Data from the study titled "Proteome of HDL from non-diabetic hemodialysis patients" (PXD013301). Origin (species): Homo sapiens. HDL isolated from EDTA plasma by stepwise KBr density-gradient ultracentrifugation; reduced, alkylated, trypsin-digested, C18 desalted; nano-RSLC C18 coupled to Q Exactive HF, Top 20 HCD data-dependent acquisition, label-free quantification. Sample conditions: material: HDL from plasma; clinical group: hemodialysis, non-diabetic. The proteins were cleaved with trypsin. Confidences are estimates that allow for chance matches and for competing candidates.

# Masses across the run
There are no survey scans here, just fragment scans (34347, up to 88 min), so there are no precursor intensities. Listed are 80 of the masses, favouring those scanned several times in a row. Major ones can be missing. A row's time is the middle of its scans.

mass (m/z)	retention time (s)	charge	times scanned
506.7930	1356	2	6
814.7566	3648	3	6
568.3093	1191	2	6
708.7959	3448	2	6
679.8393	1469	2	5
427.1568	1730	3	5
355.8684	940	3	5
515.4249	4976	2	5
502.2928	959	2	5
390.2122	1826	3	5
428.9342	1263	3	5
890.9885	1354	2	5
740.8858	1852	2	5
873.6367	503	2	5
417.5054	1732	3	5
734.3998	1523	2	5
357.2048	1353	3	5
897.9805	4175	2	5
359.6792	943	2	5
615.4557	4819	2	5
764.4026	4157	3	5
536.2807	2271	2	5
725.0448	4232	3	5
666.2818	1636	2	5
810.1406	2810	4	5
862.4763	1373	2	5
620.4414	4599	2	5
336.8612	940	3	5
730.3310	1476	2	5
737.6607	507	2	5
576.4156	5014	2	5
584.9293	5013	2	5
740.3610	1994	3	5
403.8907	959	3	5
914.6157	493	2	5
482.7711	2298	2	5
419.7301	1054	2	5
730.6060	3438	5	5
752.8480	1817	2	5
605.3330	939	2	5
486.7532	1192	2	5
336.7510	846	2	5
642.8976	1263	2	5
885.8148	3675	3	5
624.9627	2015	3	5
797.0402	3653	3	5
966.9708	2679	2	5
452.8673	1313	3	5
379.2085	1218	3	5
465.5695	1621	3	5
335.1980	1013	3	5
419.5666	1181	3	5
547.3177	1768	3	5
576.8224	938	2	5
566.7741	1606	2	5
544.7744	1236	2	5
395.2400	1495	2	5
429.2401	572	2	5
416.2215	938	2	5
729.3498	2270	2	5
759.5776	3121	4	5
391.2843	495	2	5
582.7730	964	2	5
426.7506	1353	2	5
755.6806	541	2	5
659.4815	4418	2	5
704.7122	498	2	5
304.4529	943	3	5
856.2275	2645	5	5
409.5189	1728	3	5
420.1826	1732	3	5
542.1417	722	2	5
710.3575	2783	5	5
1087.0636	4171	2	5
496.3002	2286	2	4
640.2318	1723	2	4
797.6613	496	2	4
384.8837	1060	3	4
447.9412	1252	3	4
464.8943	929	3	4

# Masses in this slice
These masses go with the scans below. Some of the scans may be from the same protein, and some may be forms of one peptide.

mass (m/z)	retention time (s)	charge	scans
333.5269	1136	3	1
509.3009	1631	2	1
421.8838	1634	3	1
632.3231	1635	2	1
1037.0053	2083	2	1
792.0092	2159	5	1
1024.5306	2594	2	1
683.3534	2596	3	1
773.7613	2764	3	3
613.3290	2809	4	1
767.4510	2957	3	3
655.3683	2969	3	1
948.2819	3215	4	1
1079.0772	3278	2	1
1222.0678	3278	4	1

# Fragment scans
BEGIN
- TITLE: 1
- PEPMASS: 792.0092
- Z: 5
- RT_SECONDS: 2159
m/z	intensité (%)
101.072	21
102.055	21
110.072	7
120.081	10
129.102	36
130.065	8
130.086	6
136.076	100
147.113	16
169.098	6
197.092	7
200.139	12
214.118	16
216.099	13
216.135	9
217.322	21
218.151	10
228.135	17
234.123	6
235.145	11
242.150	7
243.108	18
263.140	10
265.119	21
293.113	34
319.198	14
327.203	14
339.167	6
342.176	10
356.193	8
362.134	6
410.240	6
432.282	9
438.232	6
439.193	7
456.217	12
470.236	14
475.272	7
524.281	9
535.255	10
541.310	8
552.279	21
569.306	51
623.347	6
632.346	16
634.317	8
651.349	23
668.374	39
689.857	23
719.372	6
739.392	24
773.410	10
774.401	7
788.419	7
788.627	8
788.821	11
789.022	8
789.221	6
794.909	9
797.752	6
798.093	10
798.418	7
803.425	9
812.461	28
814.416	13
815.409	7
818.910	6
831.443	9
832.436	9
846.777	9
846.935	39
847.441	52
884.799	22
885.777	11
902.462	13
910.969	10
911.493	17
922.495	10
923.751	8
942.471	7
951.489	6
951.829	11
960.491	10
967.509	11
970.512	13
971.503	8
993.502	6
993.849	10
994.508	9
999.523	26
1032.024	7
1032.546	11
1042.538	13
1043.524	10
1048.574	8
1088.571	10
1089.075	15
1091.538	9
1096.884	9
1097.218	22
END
Peaks accounted for:
- y1, 147.11
- y2, 218.15
- y3, 319.20
- y4, 432.28
- y8, 812.46
- y10, 1048.57
- y12(2+), 632.35
- y13(2+), 689.86
- y14(2+), 739.39
- y15(2+), 803.43
- y16(2+), 846.94
- y17(2+), 910.97
- y18(2+), 967.51
- y19(2+), 1032.02
- y20(2+), 1088.57
- y22(3+), 797.75
- y23(3+), 846.78
- y24(3+), 884.80
- y25(3+), 922.50
- y26(3+), 951.49
- y27(3+), 970.51
- y28(3+), 999.52
- y29(3+), 1042.54
- y30(3+), 1096.88
- b2, 214.12
- b3, 342.18
- b4, 456.22
- b5, 569.31
- b6, 668.37
- b7, 831.44
- b8, 960.49
- y1-H2O, 129.10
- y1-NH3, 130.09
- y2-H2O, 200.14
- y12-H2O(2+), 623.35
- y15-NH3(2+), 794.91
- y17-NH3(2+), 902.46
- b2-NH3, 197.09
- b4-NH3, 439.19
- b5-NH3, 552.28
- b6-NH3, 651.35
- b7-NH3, 814.42
- b8-H2O, 942.47
- a5, 541.31
- precursor-H2O(5+), 788.42
- QS internal, 216.10
- SK internal, 216.14
- NL internal, 228.14
- VY-CO internal, 235.15
- IQ internal, 242.15
- NQ internal, 243.11
- VY internal, 263.14
- YE-CO internal, 265.12
- YE internal, 293.11
- NLV internal, 327.20
- QNL internal, 356.19
- NQNL internal, 470.24
- Q immonium, 101.07
- E immonium, 102.06
- H immonium, 110.07
- F immonium, 120.08
- Y immonium, 136.08
- y22(3+) isotope, 798.09
- y16(2+) isotope, 847.44
- y26(3+) isotope, 951.83
- y20(2+) isotope, 1089.08
- y30(3+) isotope, 1097.22
Possible peptides:
- VNQNLVYESGSLNFSKLEIQSQVDSQHVGHSVLTAK (confidence 0.99)
Protein: Apolipoprotein B-100 (APOB, P04114)

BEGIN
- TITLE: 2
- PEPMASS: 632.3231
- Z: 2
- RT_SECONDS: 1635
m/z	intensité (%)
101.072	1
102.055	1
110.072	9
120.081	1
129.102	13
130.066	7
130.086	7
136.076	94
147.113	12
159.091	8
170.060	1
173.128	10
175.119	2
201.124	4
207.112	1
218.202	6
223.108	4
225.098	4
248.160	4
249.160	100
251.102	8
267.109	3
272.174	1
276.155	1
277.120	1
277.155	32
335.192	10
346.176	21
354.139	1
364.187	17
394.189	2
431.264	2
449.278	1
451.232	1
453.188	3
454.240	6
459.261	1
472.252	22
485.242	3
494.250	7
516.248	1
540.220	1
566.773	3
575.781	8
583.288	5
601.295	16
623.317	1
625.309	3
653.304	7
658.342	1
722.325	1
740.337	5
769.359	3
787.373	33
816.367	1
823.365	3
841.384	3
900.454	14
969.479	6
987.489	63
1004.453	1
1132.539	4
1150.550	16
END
Peaks accounted for:
- y1, 147.11
- y2, 248.16
- y3, 335.19
- y4, 472.25
- y5, 601.30
- y6, 787.37
- y6(2+), 394.19
- y7, 900.45
- y8, 987.49
- y8(2+), 494.25
- y9, 1150.55
- y9(2+), 575.78
- b2, 277.16
- b3, 364.19
- y1-H2O, 129.10
- y1-NH3, 130.09
- y4-H2O, 454.24
- y5-H2O, 583.29
- y6-H2O, 769.36
- y8-H2O, 969.48
- y8-H2O(2+), 485.24
- y9-H2O, 1132.54
- y9-H2O(2+), 566.77
- b3-H2O, 346.18
- b4-H2O, 459.26
- a2, 249.16
- precursor-H2O(2+), 623.32
- SL-CO internal, 173.13
- SL internal, 201.12
- YS-CO internal, 223.11
- HS internal, 225.10
- YS internal, 251.10
- EH internal, 267.11
- EHS internal, 354.14
- WEH internal, 453.19
- SLWE internal, 516.25
- WEHS internal, 540.22
- E immonium, 102.06
- H immonium, 110.07
- Y immonium, 136.08
- W immonium, 159.09
Possible peptides:
- IYSLWEHSTK (confidence 0.99)
Protein: Apolipoprotein B-100 (APOB, P04114)

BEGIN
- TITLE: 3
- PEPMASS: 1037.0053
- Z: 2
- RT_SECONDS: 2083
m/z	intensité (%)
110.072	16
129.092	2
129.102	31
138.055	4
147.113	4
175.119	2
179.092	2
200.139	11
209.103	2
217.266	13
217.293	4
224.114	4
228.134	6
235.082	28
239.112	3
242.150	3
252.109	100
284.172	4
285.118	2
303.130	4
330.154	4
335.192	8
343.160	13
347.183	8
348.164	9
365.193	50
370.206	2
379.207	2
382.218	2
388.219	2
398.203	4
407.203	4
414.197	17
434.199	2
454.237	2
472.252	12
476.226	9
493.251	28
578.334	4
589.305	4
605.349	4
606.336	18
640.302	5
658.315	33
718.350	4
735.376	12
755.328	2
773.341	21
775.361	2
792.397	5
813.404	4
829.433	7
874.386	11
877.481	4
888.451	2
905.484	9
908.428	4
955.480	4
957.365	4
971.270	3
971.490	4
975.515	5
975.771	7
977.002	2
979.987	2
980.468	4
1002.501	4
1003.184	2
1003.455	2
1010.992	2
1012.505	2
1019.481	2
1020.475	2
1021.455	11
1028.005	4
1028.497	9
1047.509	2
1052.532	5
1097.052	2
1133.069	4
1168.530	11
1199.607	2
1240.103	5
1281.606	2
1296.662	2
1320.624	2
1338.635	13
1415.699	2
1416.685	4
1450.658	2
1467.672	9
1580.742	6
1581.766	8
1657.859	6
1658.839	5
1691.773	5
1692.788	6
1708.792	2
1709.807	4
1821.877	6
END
Peaks accounted for:
- y1, 147.11
- y3, 335.19
- y4, 472.25
- y6, 658.32
- y7, 773.34
- y8, 874.39
- y9, 1021.46
- y10, 1168.53
- y11, 1281.61
- y12, 1338.64
- y13, 1467.67
- y14, 1580.74
- y15, 1708.79
- y16, 1821.88
- y17(2+), 979.99
- b2, 252.11
- b3, 365.19
- b4, 493.25
- b5, 606.34
- b6, 735.38
- b7, 792.40
- b8, 905.48
- b10, 1199.61
- b12, 1415.70
- y1-H2O, 129.10
- y4-H2O, 454.24
- y6-H2O, 640.30
- y7-H2O, 755.33
- y9-H2O, 1003.46
- y12-H2O, 1320.62
- y13-NH3, 1450.66
- y15-NH3, 1691.77
- b2-NH3, 235.08
- b3-H2O, 347.18
- b3-NH3, 348.16
- b4-NH3, 476.23
- b5-NH3, 589.31
- b6-NH3, 718.35
- b7-NH3, 775.36
- b8-NH3, 888.45
- a2, 224.11
- precursor-H2O(2+), 1028.01
- precursor-NH3(2+), 1028.50
- HT internal, 239.11
- LQ internal, 242.15
- HLQ internal, 379.21
- H immonium, 110.07
- y15-NH3 isotope, 1692.79
- y15 isotope, 1709.81
Possible peptides:
- NHLQLEGLFFTN(deam)GEHTSK (confidence 0.99)
Protein: Apolipoprotein B-100 (APOB, P04114)

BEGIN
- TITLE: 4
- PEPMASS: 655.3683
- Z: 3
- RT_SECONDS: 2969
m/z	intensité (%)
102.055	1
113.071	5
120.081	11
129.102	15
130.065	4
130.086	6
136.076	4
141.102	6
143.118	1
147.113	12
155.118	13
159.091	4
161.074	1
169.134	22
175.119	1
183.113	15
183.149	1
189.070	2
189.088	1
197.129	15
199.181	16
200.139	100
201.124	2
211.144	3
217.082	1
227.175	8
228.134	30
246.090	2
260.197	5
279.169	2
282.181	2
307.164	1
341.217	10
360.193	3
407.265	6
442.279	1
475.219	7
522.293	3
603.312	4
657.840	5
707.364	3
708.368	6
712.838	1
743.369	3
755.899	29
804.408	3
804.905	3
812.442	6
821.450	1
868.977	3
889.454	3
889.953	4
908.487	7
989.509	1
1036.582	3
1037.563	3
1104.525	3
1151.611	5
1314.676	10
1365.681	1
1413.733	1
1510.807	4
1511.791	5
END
Peaks accounted for:
- y1, 147.11
- y2, 260.20
- y3, 407.27
- y4, 522.29
- y5, 708.37
- y6, 821.45
- y7, 908.49
- y8, 1036.58
- y9, 1151.61
- y10, 1314.68
- y10(2+), 657.84
- y11, 1413.73
- y11(2+), 707.36
- y12, 1510.81
- y12(2+), 755.90
- y13(2+), 812.44
- y14(2+), 868.98
- b2, 228.13
- b3, 341.22
- y1-H2O, 129.10
- y1-NH3, 130.09
- a2, 200.14
- PV-CO internal, 169.13
- SL-H2O internal, 183.11
- LP-CO internal, 183.15
- PV internal, 197.13
- II-CO internal, 199.18
- SL internal, 201.12
- LP internal, 211.14
- II internal, 227.18
- PVY internal, 360.19
- PVYD internal, 475.22
- PVYDK internal, 603.31
- F immonium, 120.08
- Y immonium, 136.08
- W immonium, 159.09
Possible peptides:
- NIILPVYDKSLWDFLK (confidence 0.99)
Protein: Apolipoprotein B-100 (APOB, P04114)

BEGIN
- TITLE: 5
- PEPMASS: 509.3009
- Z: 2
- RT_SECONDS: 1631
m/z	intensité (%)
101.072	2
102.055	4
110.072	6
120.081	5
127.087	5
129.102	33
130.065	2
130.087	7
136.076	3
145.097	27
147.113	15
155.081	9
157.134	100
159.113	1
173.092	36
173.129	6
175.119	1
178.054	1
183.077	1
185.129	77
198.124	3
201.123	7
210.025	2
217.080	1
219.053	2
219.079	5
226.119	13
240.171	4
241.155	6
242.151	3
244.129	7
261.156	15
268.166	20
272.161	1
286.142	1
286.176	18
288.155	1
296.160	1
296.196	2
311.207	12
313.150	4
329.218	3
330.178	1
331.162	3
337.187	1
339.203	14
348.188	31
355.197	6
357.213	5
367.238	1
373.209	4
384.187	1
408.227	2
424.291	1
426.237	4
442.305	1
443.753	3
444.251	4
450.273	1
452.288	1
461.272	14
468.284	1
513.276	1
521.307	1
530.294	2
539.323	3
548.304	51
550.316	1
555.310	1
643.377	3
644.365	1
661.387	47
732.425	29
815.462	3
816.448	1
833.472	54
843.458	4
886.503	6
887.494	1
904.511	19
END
Peaks accounted for:
- y1, 147.11
- y2, 261.16
- y3, 348.19
- y4, 461.27
- y5, 548.30
- y6, 661.39
- y7, 732.43
- y8, 833.47
- y9, 904.51
- b2, 185.13
- b3, 286.18
- b4, 357.21
- y1-H2O, 129.10
- y1-NH3, 130.09
- y2-NH3, 244.13
- y3-H2O, 330.18
- y3-NH3, 331.16
- y5-H2O, 530.29
- y6-H2O, 643.38
- y6-NH3, 644.37
- y8-H2O, 815.46
- y8-NH3, 816.45
- y9-H2O, 886.50
- y9-H2O(2+), 443.75
- b3-H2O, 268.17
- b4-H2O, 339.20
- b5-H2O, 452.29
- b6-H2O, 539.32
- a2, 157.13
- a4, 329.22
- AT-CO internal, 145.10
- AT-H2O internal, 155.08
- AT internal, 173.09
- LS-CO internal, 173.13
- LS internal, 201.12
- ALS internal, 272.16
- SLS internal, 288.16
- TALS internal, 373.21
Possible peptides:
- LATALSLSNK (confidence 0.99)
Protein: Apolipoprotein B-100 (APOB, P04114)

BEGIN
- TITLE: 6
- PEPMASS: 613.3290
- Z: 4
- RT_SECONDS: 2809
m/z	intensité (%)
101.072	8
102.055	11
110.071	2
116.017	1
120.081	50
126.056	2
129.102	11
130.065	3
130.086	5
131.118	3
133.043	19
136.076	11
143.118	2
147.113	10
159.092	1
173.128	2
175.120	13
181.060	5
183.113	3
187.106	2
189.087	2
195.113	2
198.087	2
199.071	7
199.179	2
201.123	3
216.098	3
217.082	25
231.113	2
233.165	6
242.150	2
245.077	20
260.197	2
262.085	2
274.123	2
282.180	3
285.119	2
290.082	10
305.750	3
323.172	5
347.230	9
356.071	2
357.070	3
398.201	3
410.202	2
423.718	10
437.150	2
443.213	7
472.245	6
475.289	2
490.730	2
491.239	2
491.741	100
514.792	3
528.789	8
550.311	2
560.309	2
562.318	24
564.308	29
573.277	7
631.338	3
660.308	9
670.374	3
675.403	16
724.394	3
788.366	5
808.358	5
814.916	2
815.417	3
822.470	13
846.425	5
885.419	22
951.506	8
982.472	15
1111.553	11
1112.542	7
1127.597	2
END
Peaks accounted for:
- y1, 147.11
- y2, 260.20
- y3, 347.23
- y4, 475.29
- y5, 562.32
- y6, 675.40
- y7, 822.47
- y8, 951.51
- y9, 1111.55
- b5, 631.34
- b7, 846.43
- b7(2+), 423.72
- b8(2+), 472.25
- b9(2+), 528.79
- b10, 1127.60
- b10(2+), 564.31
- b12(2+), 670.37
- b14(2+), 814.92
- y1-H2O, 129.10
- y1-NH3, 130.09
- PLA internal, 282.18
- C(cam)EF internal, 437.15
- Q immonium, 101.07
- E immonium, 102.06
- H immonium, 110.07
- F immonium, 120.08
- C(cam) immonium, 133.04
- b14(2+) isotope, 815.42
Possible peptides:
- HRHSITNPLAVLC(cam)EFISQSIK (confidence 0.99)
Protein: Apolipoprotein B-100 (APOB, P04114)

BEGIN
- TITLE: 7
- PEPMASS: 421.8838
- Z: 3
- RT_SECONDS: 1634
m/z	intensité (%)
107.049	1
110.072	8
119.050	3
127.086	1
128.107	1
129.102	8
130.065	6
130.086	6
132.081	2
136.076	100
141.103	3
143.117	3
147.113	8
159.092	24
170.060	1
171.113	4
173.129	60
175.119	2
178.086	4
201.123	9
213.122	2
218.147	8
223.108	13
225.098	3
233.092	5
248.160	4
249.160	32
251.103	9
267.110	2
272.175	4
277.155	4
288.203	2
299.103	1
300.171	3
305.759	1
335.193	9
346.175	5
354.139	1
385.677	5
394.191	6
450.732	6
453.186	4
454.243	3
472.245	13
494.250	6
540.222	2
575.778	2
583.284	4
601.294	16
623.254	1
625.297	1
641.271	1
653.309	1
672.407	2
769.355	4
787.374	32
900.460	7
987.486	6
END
Same neutral mass as scan 2, in a different charge state and at about the same time. Shared peaks include scan 2's y3, y5, y6, y6(2+), y7, y8, y8(2+) and y9(2+).
Peaks accounted for:
- y1, 147.11
- y2, 248.16
- y3, 335.19
- y5, 601.29
- y6, 787.37
- y6(2+), 394.19
- y7, 900.46
- y7(2+), 450.73
- y8, 987.49
- y8(2+), 494.25
- y9(2+), 575.78
- b2, 277.16
- y1-H2O, 129.10
- y1-NH3, 130.09
- y4-H2O, 454.24
- y5-H2O, 583.28
- y6-NH3(2+), 385.68
- b3-H2O, 346.18
- a2, 249.16
- SL-CO internal, 173.13
- SL internal, 201.12
- YS-CO internal, 223.11
- HS internal, 225.10
- YS-H2O internal, 233.09
- YS internal, 251.10
- EH internal, 267.11
- LW-CO internal, 272.18
- LW internal, 300.17
- EHS internal, 354.14
- WEH internal, 453.19
- WEHS internal, 540.22
- H immonium, 110.07
- Y immonium, 136.08
Possible peptides:
- IYSLWEHSTK (confidence 0.99)
Protein: Apolipoprotein B-100 (APOB, P04114)

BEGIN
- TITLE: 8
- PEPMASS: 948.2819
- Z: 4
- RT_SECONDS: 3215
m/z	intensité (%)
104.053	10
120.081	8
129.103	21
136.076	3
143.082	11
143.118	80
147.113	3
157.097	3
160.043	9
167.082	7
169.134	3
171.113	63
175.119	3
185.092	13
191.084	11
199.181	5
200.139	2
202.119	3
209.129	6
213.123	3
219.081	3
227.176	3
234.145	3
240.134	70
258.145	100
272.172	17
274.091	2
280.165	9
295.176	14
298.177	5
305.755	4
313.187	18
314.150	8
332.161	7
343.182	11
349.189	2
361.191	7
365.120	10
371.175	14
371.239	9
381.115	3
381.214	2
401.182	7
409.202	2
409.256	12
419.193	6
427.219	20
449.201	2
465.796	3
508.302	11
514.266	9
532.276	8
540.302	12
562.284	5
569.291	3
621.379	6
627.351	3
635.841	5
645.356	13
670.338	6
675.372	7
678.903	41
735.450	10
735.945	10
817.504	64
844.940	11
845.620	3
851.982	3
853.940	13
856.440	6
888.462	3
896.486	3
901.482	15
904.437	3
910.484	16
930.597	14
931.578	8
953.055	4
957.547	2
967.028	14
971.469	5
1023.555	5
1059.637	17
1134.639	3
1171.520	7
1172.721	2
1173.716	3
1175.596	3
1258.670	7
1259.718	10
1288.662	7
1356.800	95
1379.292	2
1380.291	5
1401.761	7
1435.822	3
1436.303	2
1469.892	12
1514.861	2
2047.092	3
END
Peaks accounted for:
- y1, 175.12
- y2, 272.17
- y3, 371.24
- y4, 508.30
- y5, 621.38
- y7, 817.50
- y7(2+), 409.26
- y8, 930.60
- y8(2+), 465.80
- y9, 1059.64
- y10, 1172.72
- y12, 1356.80
- y12(2+), 678.90
- y13, 1469.89
- y13(2+), 735.45
- y25(2+), 1379.29
- y26(2+), 1435.82
- y26(3+), 957.55
- y31(3+), 1134.64
- b2, 171.11
- b3, 258.15
- b3-H2O, 240.13
- b4-H2O, 371.18
- a2, 143.12
- PS-CO internal, 157.10
- PS-H2O internal, 167.08
- PS internal, 185.09
- SM-CO internal, 191.08
- IL-CO internal, 199.18
- SM internal, 219.08
- IL internal, 227.18
- LPS-H2O internal, 280.17
- LPS internal, 298.18
- PSF-H2O internal, 314.15
- PSF internal, 332.16
- PSFS internal, 419.19
- PSLE internal, 427.22
- PSYT internal, 449.20
- PSFSI internal, 532.28
- PSLEL internal, 540.30
- PSYTL internal, 562.28
- PSFSIL internal, 645.36
- PSYTLI internal, 675.37
- M immonium, 104.05
- F immonium, 120.08
- Y immonium, 136.08
- y13(2+) isotope, 735.95
- y10 isotope, 1173.72
Possible peptides:
- AVSMPSFSILGSDVRVPSYTLILPSLELPVLHVPR (confidence 0.90)
Protein: Apolipoprotein B-100 (APOB, P04114)

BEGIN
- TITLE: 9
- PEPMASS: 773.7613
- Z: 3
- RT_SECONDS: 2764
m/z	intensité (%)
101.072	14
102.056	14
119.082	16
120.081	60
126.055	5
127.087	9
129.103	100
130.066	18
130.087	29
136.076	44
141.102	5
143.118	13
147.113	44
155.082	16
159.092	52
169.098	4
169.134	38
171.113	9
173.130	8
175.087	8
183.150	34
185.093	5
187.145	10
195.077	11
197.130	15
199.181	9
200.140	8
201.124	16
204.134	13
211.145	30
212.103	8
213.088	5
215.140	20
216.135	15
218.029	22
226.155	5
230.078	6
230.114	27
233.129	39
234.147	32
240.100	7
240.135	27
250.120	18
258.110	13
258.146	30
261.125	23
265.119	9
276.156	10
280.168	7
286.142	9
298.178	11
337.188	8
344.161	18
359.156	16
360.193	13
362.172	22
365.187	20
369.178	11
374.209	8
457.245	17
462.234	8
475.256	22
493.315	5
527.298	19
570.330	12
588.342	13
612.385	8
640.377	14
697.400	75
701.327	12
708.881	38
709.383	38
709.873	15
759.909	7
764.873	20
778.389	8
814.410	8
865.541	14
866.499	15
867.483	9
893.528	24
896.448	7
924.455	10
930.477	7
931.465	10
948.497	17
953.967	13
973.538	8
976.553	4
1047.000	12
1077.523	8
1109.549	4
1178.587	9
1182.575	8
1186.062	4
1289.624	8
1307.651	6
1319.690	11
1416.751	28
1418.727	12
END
Peaks accounted for:
- y1, 147.11
- y2, 276.16
- y3, 462.23
- y7, 924.46
- y10, 1319.69
- y11, 1416.75
- y11(2+), 708.88
- y16(2+), 973.54
- b2, 211.15
- b3, 374.21
- b4, 475.26
- b5, 588.34
- y1-H2O, 129.10
- y1-NH3, 130.09
- y2-H2O, 258.15
- b4-H2O, 457.25
- b5-H2O, 570.33
- a2, 183.15
- PYT-H2O internal, 344.16
- PYT internal, 362.17
- PPLK(cam) internal, 493.32
- E immonium, 102.06
- F immonium, 120.08
- Y immonium, 136.08
- W immonium, 159.09
- y11(2+) isotope, 709.38
Possible peptides:
- LPYTIITTPPLK(cam)DFSLWEK (confidence 0.70)
Protein: Apolipoprotein B-100 (APOB, P04114), if the peptide is right

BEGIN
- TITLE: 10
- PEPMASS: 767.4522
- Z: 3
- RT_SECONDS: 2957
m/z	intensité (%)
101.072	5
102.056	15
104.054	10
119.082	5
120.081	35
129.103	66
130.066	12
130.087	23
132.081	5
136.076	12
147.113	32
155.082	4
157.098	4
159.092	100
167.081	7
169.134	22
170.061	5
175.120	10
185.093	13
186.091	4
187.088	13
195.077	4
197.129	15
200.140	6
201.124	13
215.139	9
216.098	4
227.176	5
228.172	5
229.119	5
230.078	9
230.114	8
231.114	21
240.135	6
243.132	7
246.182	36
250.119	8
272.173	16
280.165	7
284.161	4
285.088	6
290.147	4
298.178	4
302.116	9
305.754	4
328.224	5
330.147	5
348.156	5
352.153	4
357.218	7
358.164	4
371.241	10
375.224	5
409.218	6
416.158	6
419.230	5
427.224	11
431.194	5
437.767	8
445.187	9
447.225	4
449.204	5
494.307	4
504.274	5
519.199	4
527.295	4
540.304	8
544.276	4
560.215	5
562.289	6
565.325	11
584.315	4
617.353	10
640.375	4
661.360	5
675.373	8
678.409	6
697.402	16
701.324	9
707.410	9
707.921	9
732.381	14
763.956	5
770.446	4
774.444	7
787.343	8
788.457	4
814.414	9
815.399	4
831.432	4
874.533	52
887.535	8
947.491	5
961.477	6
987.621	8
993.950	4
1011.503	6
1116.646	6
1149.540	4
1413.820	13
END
Against scan 8, this peptide measures about 1489.76 Da lighter. The peaks in common include that scan's y1, y2 and y3.
Peaks accounted for:
- y1, 175.12
- y2, 272.17
- y3, 371.24
- y4, 565.33
- y5, 678.41
- y7, 874.53
- y7(2+), 437.77
- y8, 987.62
- y8(2+), 494.31
- y9, 1116.65
- y12, 1413.82
- y12(2+), 707.41
- y13(2+), 763.96
- b2, 197.13
- b3, 284.16
- b4, 447.23
- b6, 661.36
- b7, 774.44
- b8, 887.54
- a2, 169.13
- a4, 419.23
- LPS-H2O internal, 280.17
- LPS internal, 298.18
- TLI internal, 328.22
- PSY-H2O internal, 330.15
- PSY internal, 348.16
- SYT internal, 352.15
- PSYT internal, 449.20
- PSLEL internal, 540.30
- PSYTL internal, 562.29
- PSYTLI internal, 675.37
- E immonium, 102.06
- Y immonium, 136.08
Possible peptides:
- VPSYTLILPSLELPVLH(cam)VPR (confidence 0.90)
Protein: Apolipoprotein B-100 (APOB, P04114)

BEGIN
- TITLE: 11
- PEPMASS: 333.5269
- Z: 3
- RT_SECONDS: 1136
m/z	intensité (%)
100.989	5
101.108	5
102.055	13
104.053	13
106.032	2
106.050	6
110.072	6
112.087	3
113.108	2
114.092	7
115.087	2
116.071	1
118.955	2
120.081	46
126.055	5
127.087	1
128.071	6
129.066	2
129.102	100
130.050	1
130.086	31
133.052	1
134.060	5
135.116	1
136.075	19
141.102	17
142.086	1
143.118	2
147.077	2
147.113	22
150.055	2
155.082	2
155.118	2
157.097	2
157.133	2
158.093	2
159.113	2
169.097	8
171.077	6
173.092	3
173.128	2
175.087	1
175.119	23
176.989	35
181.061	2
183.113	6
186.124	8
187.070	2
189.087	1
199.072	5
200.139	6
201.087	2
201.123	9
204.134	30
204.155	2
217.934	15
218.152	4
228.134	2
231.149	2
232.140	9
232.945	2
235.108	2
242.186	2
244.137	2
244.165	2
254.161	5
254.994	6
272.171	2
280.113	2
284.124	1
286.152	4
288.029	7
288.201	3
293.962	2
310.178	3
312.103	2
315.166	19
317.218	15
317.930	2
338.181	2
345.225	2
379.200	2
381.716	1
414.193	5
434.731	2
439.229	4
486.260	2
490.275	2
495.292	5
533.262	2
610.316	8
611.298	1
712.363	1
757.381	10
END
Peaks accounted for:
- y1, 147.11
- y2, 310.18
- y3, 495.29
- y4, 610.32
- y5, 757.38
- y5(2+), 379.20
- b2, 242.19
- y1-H2O, 129.10
- y1-NH3, 130.09
- y2-NH3(2+), 147.08
- y6-NH3(2+), 434.73
- b3-H2O(2+), 186.12
- K immonium, 101.11
- F immonium, 120.08
- Y immonium, 136.08
Possible peptides:
- IKFDK(cam)YK (confidence 0.65)
Protein: Apolipoprotein B-100 (APOB, P04114), if the peptide is right

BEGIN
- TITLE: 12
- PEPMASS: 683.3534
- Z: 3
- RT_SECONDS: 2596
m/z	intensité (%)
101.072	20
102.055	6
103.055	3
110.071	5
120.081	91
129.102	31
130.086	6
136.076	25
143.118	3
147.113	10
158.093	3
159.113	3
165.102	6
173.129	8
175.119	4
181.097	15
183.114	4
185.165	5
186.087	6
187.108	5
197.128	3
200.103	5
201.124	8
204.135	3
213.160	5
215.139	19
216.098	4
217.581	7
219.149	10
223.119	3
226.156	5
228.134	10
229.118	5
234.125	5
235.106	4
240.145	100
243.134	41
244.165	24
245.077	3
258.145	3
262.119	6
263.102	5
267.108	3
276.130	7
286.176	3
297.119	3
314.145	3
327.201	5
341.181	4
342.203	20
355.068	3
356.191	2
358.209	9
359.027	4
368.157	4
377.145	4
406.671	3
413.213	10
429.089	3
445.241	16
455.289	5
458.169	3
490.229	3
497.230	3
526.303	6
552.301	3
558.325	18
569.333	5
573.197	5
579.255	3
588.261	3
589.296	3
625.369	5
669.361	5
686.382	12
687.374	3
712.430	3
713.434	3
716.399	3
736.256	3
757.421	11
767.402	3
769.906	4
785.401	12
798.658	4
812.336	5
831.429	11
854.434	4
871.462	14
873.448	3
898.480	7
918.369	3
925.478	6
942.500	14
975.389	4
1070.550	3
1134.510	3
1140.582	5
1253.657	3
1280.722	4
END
Peaks accounted for:
- y1, 147.11
- y2, 244.17
- y3, 358.21
- y4, 445.24
- y5, 558.33
- y6, 686.38
- y7, 757.42
- y8, 871.46
- y9, 942.50
- y10, 1070.55
- b2, 243.13
- b3, 342.20
- b4, 455.29
- b5, 569.33
- b6, 716.40
- b7, 831.43
- y1-H2O, 129.10
- y1-NH3, 130.09
- y2-H2O, 226.16
- y3-NH3, 341.18
- y6-NH3, 669.36
- y8-NH3, 854.43
- y9-NH3, 925.48
- b5-NH3, 552.30
- a2, 215.14
- AN-CO internal, 158.09
- LS-CO internal, 173.13
- LS-H2O internal, 183.11
- VL-CO internal, 185.17
- AN internal, 186.09
- QA internal, 200.10
- LS internal, 201.12
- VL internal, 213.16
- LN internal, 228.13
- EV internal, 229.12
- NF-CO internal, 234.13
- FD-CO internal, 235.11
- NF internal, 262.12
- FD internal, 263.10
- QAN internal, 314.15
- VLN internal, 327.20
- NFD internal, 377.15
- LNFD internal, 490.23
- Q immonium, 101.07
- E immonium, 102.06
- F immonium, 120.08
Possible peptides:
- LEVLNFDFQANAQLSNPK (confidence 0.99)
Protein: Apolipoprotein B-100 (APOB, P04114)

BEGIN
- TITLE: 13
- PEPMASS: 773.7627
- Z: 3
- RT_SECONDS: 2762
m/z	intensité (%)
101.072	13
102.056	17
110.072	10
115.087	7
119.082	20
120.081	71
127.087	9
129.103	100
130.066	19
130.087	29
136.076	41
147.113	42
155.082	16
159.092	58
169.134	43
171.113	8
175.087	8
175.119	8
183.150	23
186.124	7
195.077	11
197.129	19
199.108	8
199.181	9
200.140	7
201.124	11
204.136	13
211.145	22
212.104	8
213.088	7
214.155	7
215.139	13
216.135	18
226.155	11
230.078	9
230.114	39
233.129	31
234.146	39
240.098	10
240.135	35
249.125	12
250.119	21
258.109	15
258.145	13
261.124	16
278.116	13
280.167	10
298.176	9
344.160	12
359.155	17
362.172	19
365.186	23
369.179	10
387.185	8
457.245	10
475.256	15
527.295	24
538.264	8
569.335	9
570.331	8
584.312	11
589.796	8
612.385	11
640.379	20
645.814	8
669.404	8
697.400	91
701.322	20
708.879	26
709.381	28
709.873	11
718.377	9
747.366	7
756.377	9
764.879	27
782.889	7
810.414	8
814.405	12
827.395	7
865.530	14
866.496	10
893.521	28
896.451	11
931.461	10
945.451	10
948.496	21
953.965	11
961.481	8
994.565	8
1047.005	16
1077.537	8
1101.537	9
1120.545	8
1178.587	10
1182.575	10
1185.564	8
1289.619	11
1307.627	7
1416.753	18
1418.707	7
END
Peaks accounted for:
- y1, 147.11
- y11, 1416.75
- y11(2+), 708.88
- b2, 211.15
- b4, 475.26
- y1-H2O, 129.10
- y1-NH3, 130.09
- y2-H2O, 258.15
- b4-H2O, 457.25
- b5-H2O, 570.33
- a2, 183.15
- PYT-H2O internal, 344.16
- PYT internal, 362.17
- E immonium, 102.06
- F immonium, 120.08
- Y immonium, 136.08
- W immonium, 159.09
- y11(2+) isotope, 709.38
Possible peptides:
- LPYTIITTPPLK(cam)DFSLWEK (confidence 0.25)
- LPYTIITTPPLKD(cam)FSLWEK (confidence 0.10)
The peaks do not settle the modification site.
Protein: Apolipoprotein B-100 (APOB, P04114), if the peptide is right

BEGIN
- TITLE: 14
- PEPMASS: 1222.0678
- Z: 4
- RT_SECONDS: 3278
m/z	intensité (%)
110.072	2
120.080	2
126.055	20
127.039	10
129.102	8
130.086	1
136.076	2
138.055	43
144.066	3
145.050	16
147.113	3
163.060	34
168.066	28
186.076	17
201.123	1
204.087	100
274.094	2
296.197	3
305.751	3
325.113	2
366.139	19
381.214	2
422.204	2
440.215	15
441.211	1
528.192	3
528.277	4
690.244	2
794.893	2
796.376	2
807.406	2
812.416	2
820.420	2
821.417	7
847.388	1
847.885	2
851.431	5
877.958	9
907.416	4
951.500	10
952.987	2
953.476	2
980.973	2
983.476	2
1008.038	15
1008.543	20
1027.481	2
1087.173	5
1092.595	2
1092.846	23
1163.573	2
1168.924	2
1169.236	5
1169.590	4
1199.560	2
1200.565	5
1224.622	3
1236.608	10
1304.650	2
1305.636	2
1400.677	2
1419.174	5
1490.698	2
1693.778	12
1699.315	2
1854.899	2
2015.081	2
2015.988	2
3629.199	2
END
Peaks accounted for:
- y1, 147.11
- y3, 381.21
- y4, 528.28
- y7, 907.42
- y13, 1490.70
- b2, 201.12
- b11, 1304.65
- b14(2+), 821.42
- b15(2+), 877.96
- b16(2+), 951.50
- b17, 2015.08
- b17(2+), 1008.04
- y1-H2O, 129.10
- y1-NH3, 130.09
- b3-H2O, 296.20
- b14-H2O(2+), 812.42
- ox HexNAc fragment, 138.06
- ox HexNAc fragment, 144.07
- ox HexNAc-2H2O, 168.07
- ox HexNAc-H2O, 186.08
- ox HexNAc, 204.09
- ox HexHexNAc, 366.14
- ox Hex2HexNAc, 528.19
- Y0(3+), 1168.92
- Y1(3+), 1236.61
- H immonium, 110.07
- F immonium, 120.08
- Y immonium, 136.08
- b17(2+) isotope, 1008.54
Possible peptides:
- LSLPDFKELC(cam)TISHIFIPAMGN(HexNAc2Hex6)ITYDFSFK isolated at M+2 (confidence 0.90)
Protein: Apolipoprotein B-100 (APOB, P04114)

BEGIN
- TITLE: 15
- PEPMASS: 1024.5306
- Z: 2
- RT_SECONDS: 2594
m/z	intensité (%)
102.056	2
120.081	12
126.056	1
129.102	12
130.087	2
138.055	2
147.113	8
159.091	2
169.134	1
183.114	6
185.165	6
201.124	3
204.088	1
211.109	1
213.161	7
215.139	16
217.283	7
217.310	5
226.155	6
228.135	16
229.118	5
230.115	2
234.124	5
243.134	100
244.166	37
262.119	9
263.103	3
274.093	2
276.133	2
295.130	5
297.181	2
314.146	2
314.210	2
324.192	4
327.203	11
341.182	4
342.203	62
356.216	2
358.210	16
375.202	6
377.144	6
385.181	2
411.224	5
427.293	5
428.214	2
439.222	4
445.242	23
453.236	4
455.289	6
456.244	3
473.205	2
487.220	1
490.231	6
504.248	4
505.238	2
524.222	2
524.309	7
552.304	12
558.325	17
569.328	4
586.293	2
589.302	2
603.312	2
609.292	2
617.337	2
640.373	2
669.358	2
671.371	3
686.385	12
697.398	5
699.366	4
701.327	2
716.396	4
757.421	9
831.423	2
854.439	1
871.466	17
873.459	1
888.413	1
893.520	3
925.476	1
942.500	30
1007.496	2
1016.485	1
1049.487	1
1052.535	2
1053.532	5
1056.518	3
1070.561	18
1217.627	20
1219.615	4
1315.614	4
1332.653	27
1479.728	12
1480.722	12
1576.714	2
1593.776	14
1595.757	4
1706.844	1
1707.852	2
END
The same neutral mass as scan 12, in a different charge state and at about the same time. The peaks in common include that scan's y3, y4, y5, y6, y7, y8, y9 and y10.
Peaks accounted for:
- y1, 147.11
- y2, 244.17
- y3, 358.21
- y4, 445.24
- y5, 558.33
- y6, 686.39
- y7, 757.42
- y8, 871.47
- y9, 942.50
- y10, 1070.56
- y11, 1217.63
- y12, 1332.65
- y13, 1479.73
- y14, 1593.78
- y15, 1706.84
- b2, 243.13
- b3, 342.20
- b4, 455.29
- b5, 569.33
- b6, 716.40
- b7, 831.42
- y1-H2O, 129.10
- y1-NH3, 130.09
- y2-H2O, 226.16
- y3-NH3, 341.18
- y4-NH3, 428.21
- y6-NH3, 669.36
- y8-NH3, 854.44
- y9-NH3, 925.48
- y10-NH3, 1053.53
- b3-H2O, 324.19
- b5-NH3, 552.30
- b6-NH3, 699.37
- a2, 215.14
- a3, 314.21
- a4, 427.29
- LS-H2O internal, 183.11
- VL-CO internal, 185.17
- LS internal, 201.12
- EV-H2O internal, 211.11
- VL internal, 213.16
- LN internal, 228.14
- EV internal, 229.12
- NF-CO internal, 234.12
- NF internal, 262.12
- FD internal, 263.10
- FQ internal, 276.13
- QAN internal, 314.15
- VLN internal, 327.20
- LNF internal, 375.20
- NFD internal, 377.14
- QANA internal, 385.18
- EVLN internal, 456.24
- LNFD internal, 490.23
- E immonium, 102.06
- F immonium, 120.08
- y13 isotope, 1480.72
- y15 isotope, 1707.85
Possible peptides:
- LEVLNFDFQANAQLSNPK (confidence 0.99)
Protein: Apolipoprotein B-100 (APOB, P04114)

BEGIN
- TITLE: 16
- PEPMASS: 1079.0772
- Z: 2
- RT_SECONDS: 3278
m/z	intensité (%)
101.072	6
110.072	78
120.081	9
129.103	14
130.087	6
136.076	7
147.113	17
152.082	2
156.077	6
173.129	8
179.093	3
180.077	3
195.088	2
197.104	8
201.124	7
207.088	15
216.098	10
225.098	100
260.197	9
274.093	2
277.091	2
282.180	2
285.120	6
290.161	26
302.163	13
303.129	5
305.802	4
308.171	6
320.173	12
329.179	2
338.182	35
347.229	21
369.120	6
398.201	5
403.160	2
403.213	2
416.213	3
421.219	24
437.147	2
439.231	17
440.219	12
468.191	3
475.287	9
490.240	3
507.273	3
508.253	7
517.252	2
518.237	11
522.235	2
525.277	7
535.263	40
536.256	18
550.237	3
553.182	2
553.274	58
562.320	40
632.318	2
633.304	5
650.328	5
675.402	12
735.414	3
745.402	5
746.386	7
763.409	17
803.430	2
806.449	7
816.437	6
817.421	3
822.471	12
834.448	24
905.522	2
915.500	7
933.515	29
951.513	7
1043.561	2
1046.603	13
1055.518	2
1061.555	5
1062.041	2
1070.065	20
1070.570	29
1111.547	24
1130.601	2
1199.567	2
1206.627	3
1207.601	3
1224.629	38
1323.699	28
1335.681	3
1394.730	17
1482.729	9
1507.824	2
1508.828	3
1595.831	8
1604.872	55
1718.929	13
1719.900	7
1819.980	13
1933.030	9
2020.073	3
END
Relative to scan 6, the neutral mass is about 293.15 Da lighter. Recurring here: that scan's y2, y3, y4, y5, y6, y7, y8 and y9. Shifted by that mass: that scan's b5 to 338.18 (b3 here), b7 to 553.27 (b5 here), b10 to 834.45 (b8 here).
Peaks accounted for:
- y1, 147.11
- y2, 260.20
- y3, 347.23
- y4, 475.29
- y5, 562.32
- y6, 675.40
- y7, 822.47
- y8, 951.51
- y9, 1111.55
- y10, 1224.63
- y11, 1323.70
- y12, 1394.73
- y13, 1507.82
- y14, 1604.87
- y15, 1718.93
- y18, 2020.07
- b2, 225.10
- b3, 338.18
- b4, 439.23
- b5, 553.27
- b6, 650.33
- b7, 763.41
- b8, 834.45
- b9, 933.52
- b10, 1046.60
- b11, 1206.63
- b12, 1335.68
- b13, 1482.73
- b14, 1595.83
- y1-H2O, 129.10
- y1-NH3, 130.09
- y10-NH3, 1207.60
- b2-H2O, 207.09
- b3-H2O, 320.17
- b4-H2O, 421.22
- b5-H2O, 535.26
- b6-H2O, 632.32
- b6-NH3, 633.30
- b7-H2O, 745.40
- b7-NH3, 746.39
- b8-H2O, 816.44
- b8-NH3, 817.42
- b9-H2O, 915.50
- a2, 197.10
- a5, 525.28
- a7, 735.41
- a8, 806.45
- a9, 905.52
- precursor-H2O(2+), 1070.07
- SI-CO internal, 173.13
- SI internal, 201.12
- TN internal, 216.10
- PLA internal, 282.18
- SQS-H2O internal, 285.12
- SQS internal, 303.13
- SITN internal, 416.21
- C(cam)EF internal, 437.15
- LC(cam)EF internal, 550.24
- Q immonium, 101.07
- H immonium, 110.07
- F immonium, 120.08
- precursor-H2O(2+) isotope, 1070.57
- y13 isotope, 1508.83
Possible peptides:
- HSITNPLAVLC(cam)EFISQSIK (confidence 0.99)
Protein: Apolipoprotein B-100 (APOB, P04114)

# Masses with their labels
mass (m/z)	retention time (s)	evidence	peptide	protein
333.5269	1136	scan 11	IKFDK(cam)YK (uncertain)	APOB, if the peptide is right
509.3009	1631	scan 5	LATALSLSNK	APOB
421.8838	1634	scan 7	IYSLWEHSTK	APOB
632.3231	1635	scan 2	IYSLWEHSTK	APOB
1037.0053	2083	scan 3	NHLQLEGLFFTN(deam)GEHTSK	APOB
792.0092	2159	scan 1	VNQNLVYESGSLNFSKLEIQSQVDSQHVGHSVLTAK	APOB
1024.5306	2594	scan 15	LEVLNFDFQANAQLSNPK	APOB
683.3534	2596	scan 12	LEVLNFDFQANAQLSNPK	APOB
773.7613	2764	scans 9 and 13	LPYTIITTPPLK(cam)DFSLWEK (uncertain)	APOB, if the peptide is right
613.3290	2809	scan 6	HRHSITNPLAVLC(cam)EFISQSIK	APOB
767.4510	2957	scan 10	VPSYTLILPSLELPVLH(cam)VPR	APOB
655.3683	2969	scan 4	NIILPVYDKSLWDFLK	APOB
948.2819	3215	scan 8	AVSMPSFSILGSDVRVPSYTLILPSLELPVLHVPR	APOB
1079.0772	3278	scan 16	HSITNPLAVLC(cam)EFISQSIK	APOB
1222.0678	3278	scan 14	LSLPDFKELC(cam)TISHIFIPAMGN(HexNAc2Hex6)ITYDFSFK isolated at M+2	APOB

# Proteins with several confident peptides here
- Scans 1, 2, 3, 4, 5, 6, 7, 8, 10, 12, 14, 15 and 16: 11 peptides of Apolipoprotein B-100 (APOB, P04114). These scans cover residues 2801-2818, 2970-3005, 3182-3202, 3277-3311, 3315-3344, 3395-3404, 3559-3586 and 3674-3689 of its 4563 residues. Scans 9, 11 and 13 may belong here too.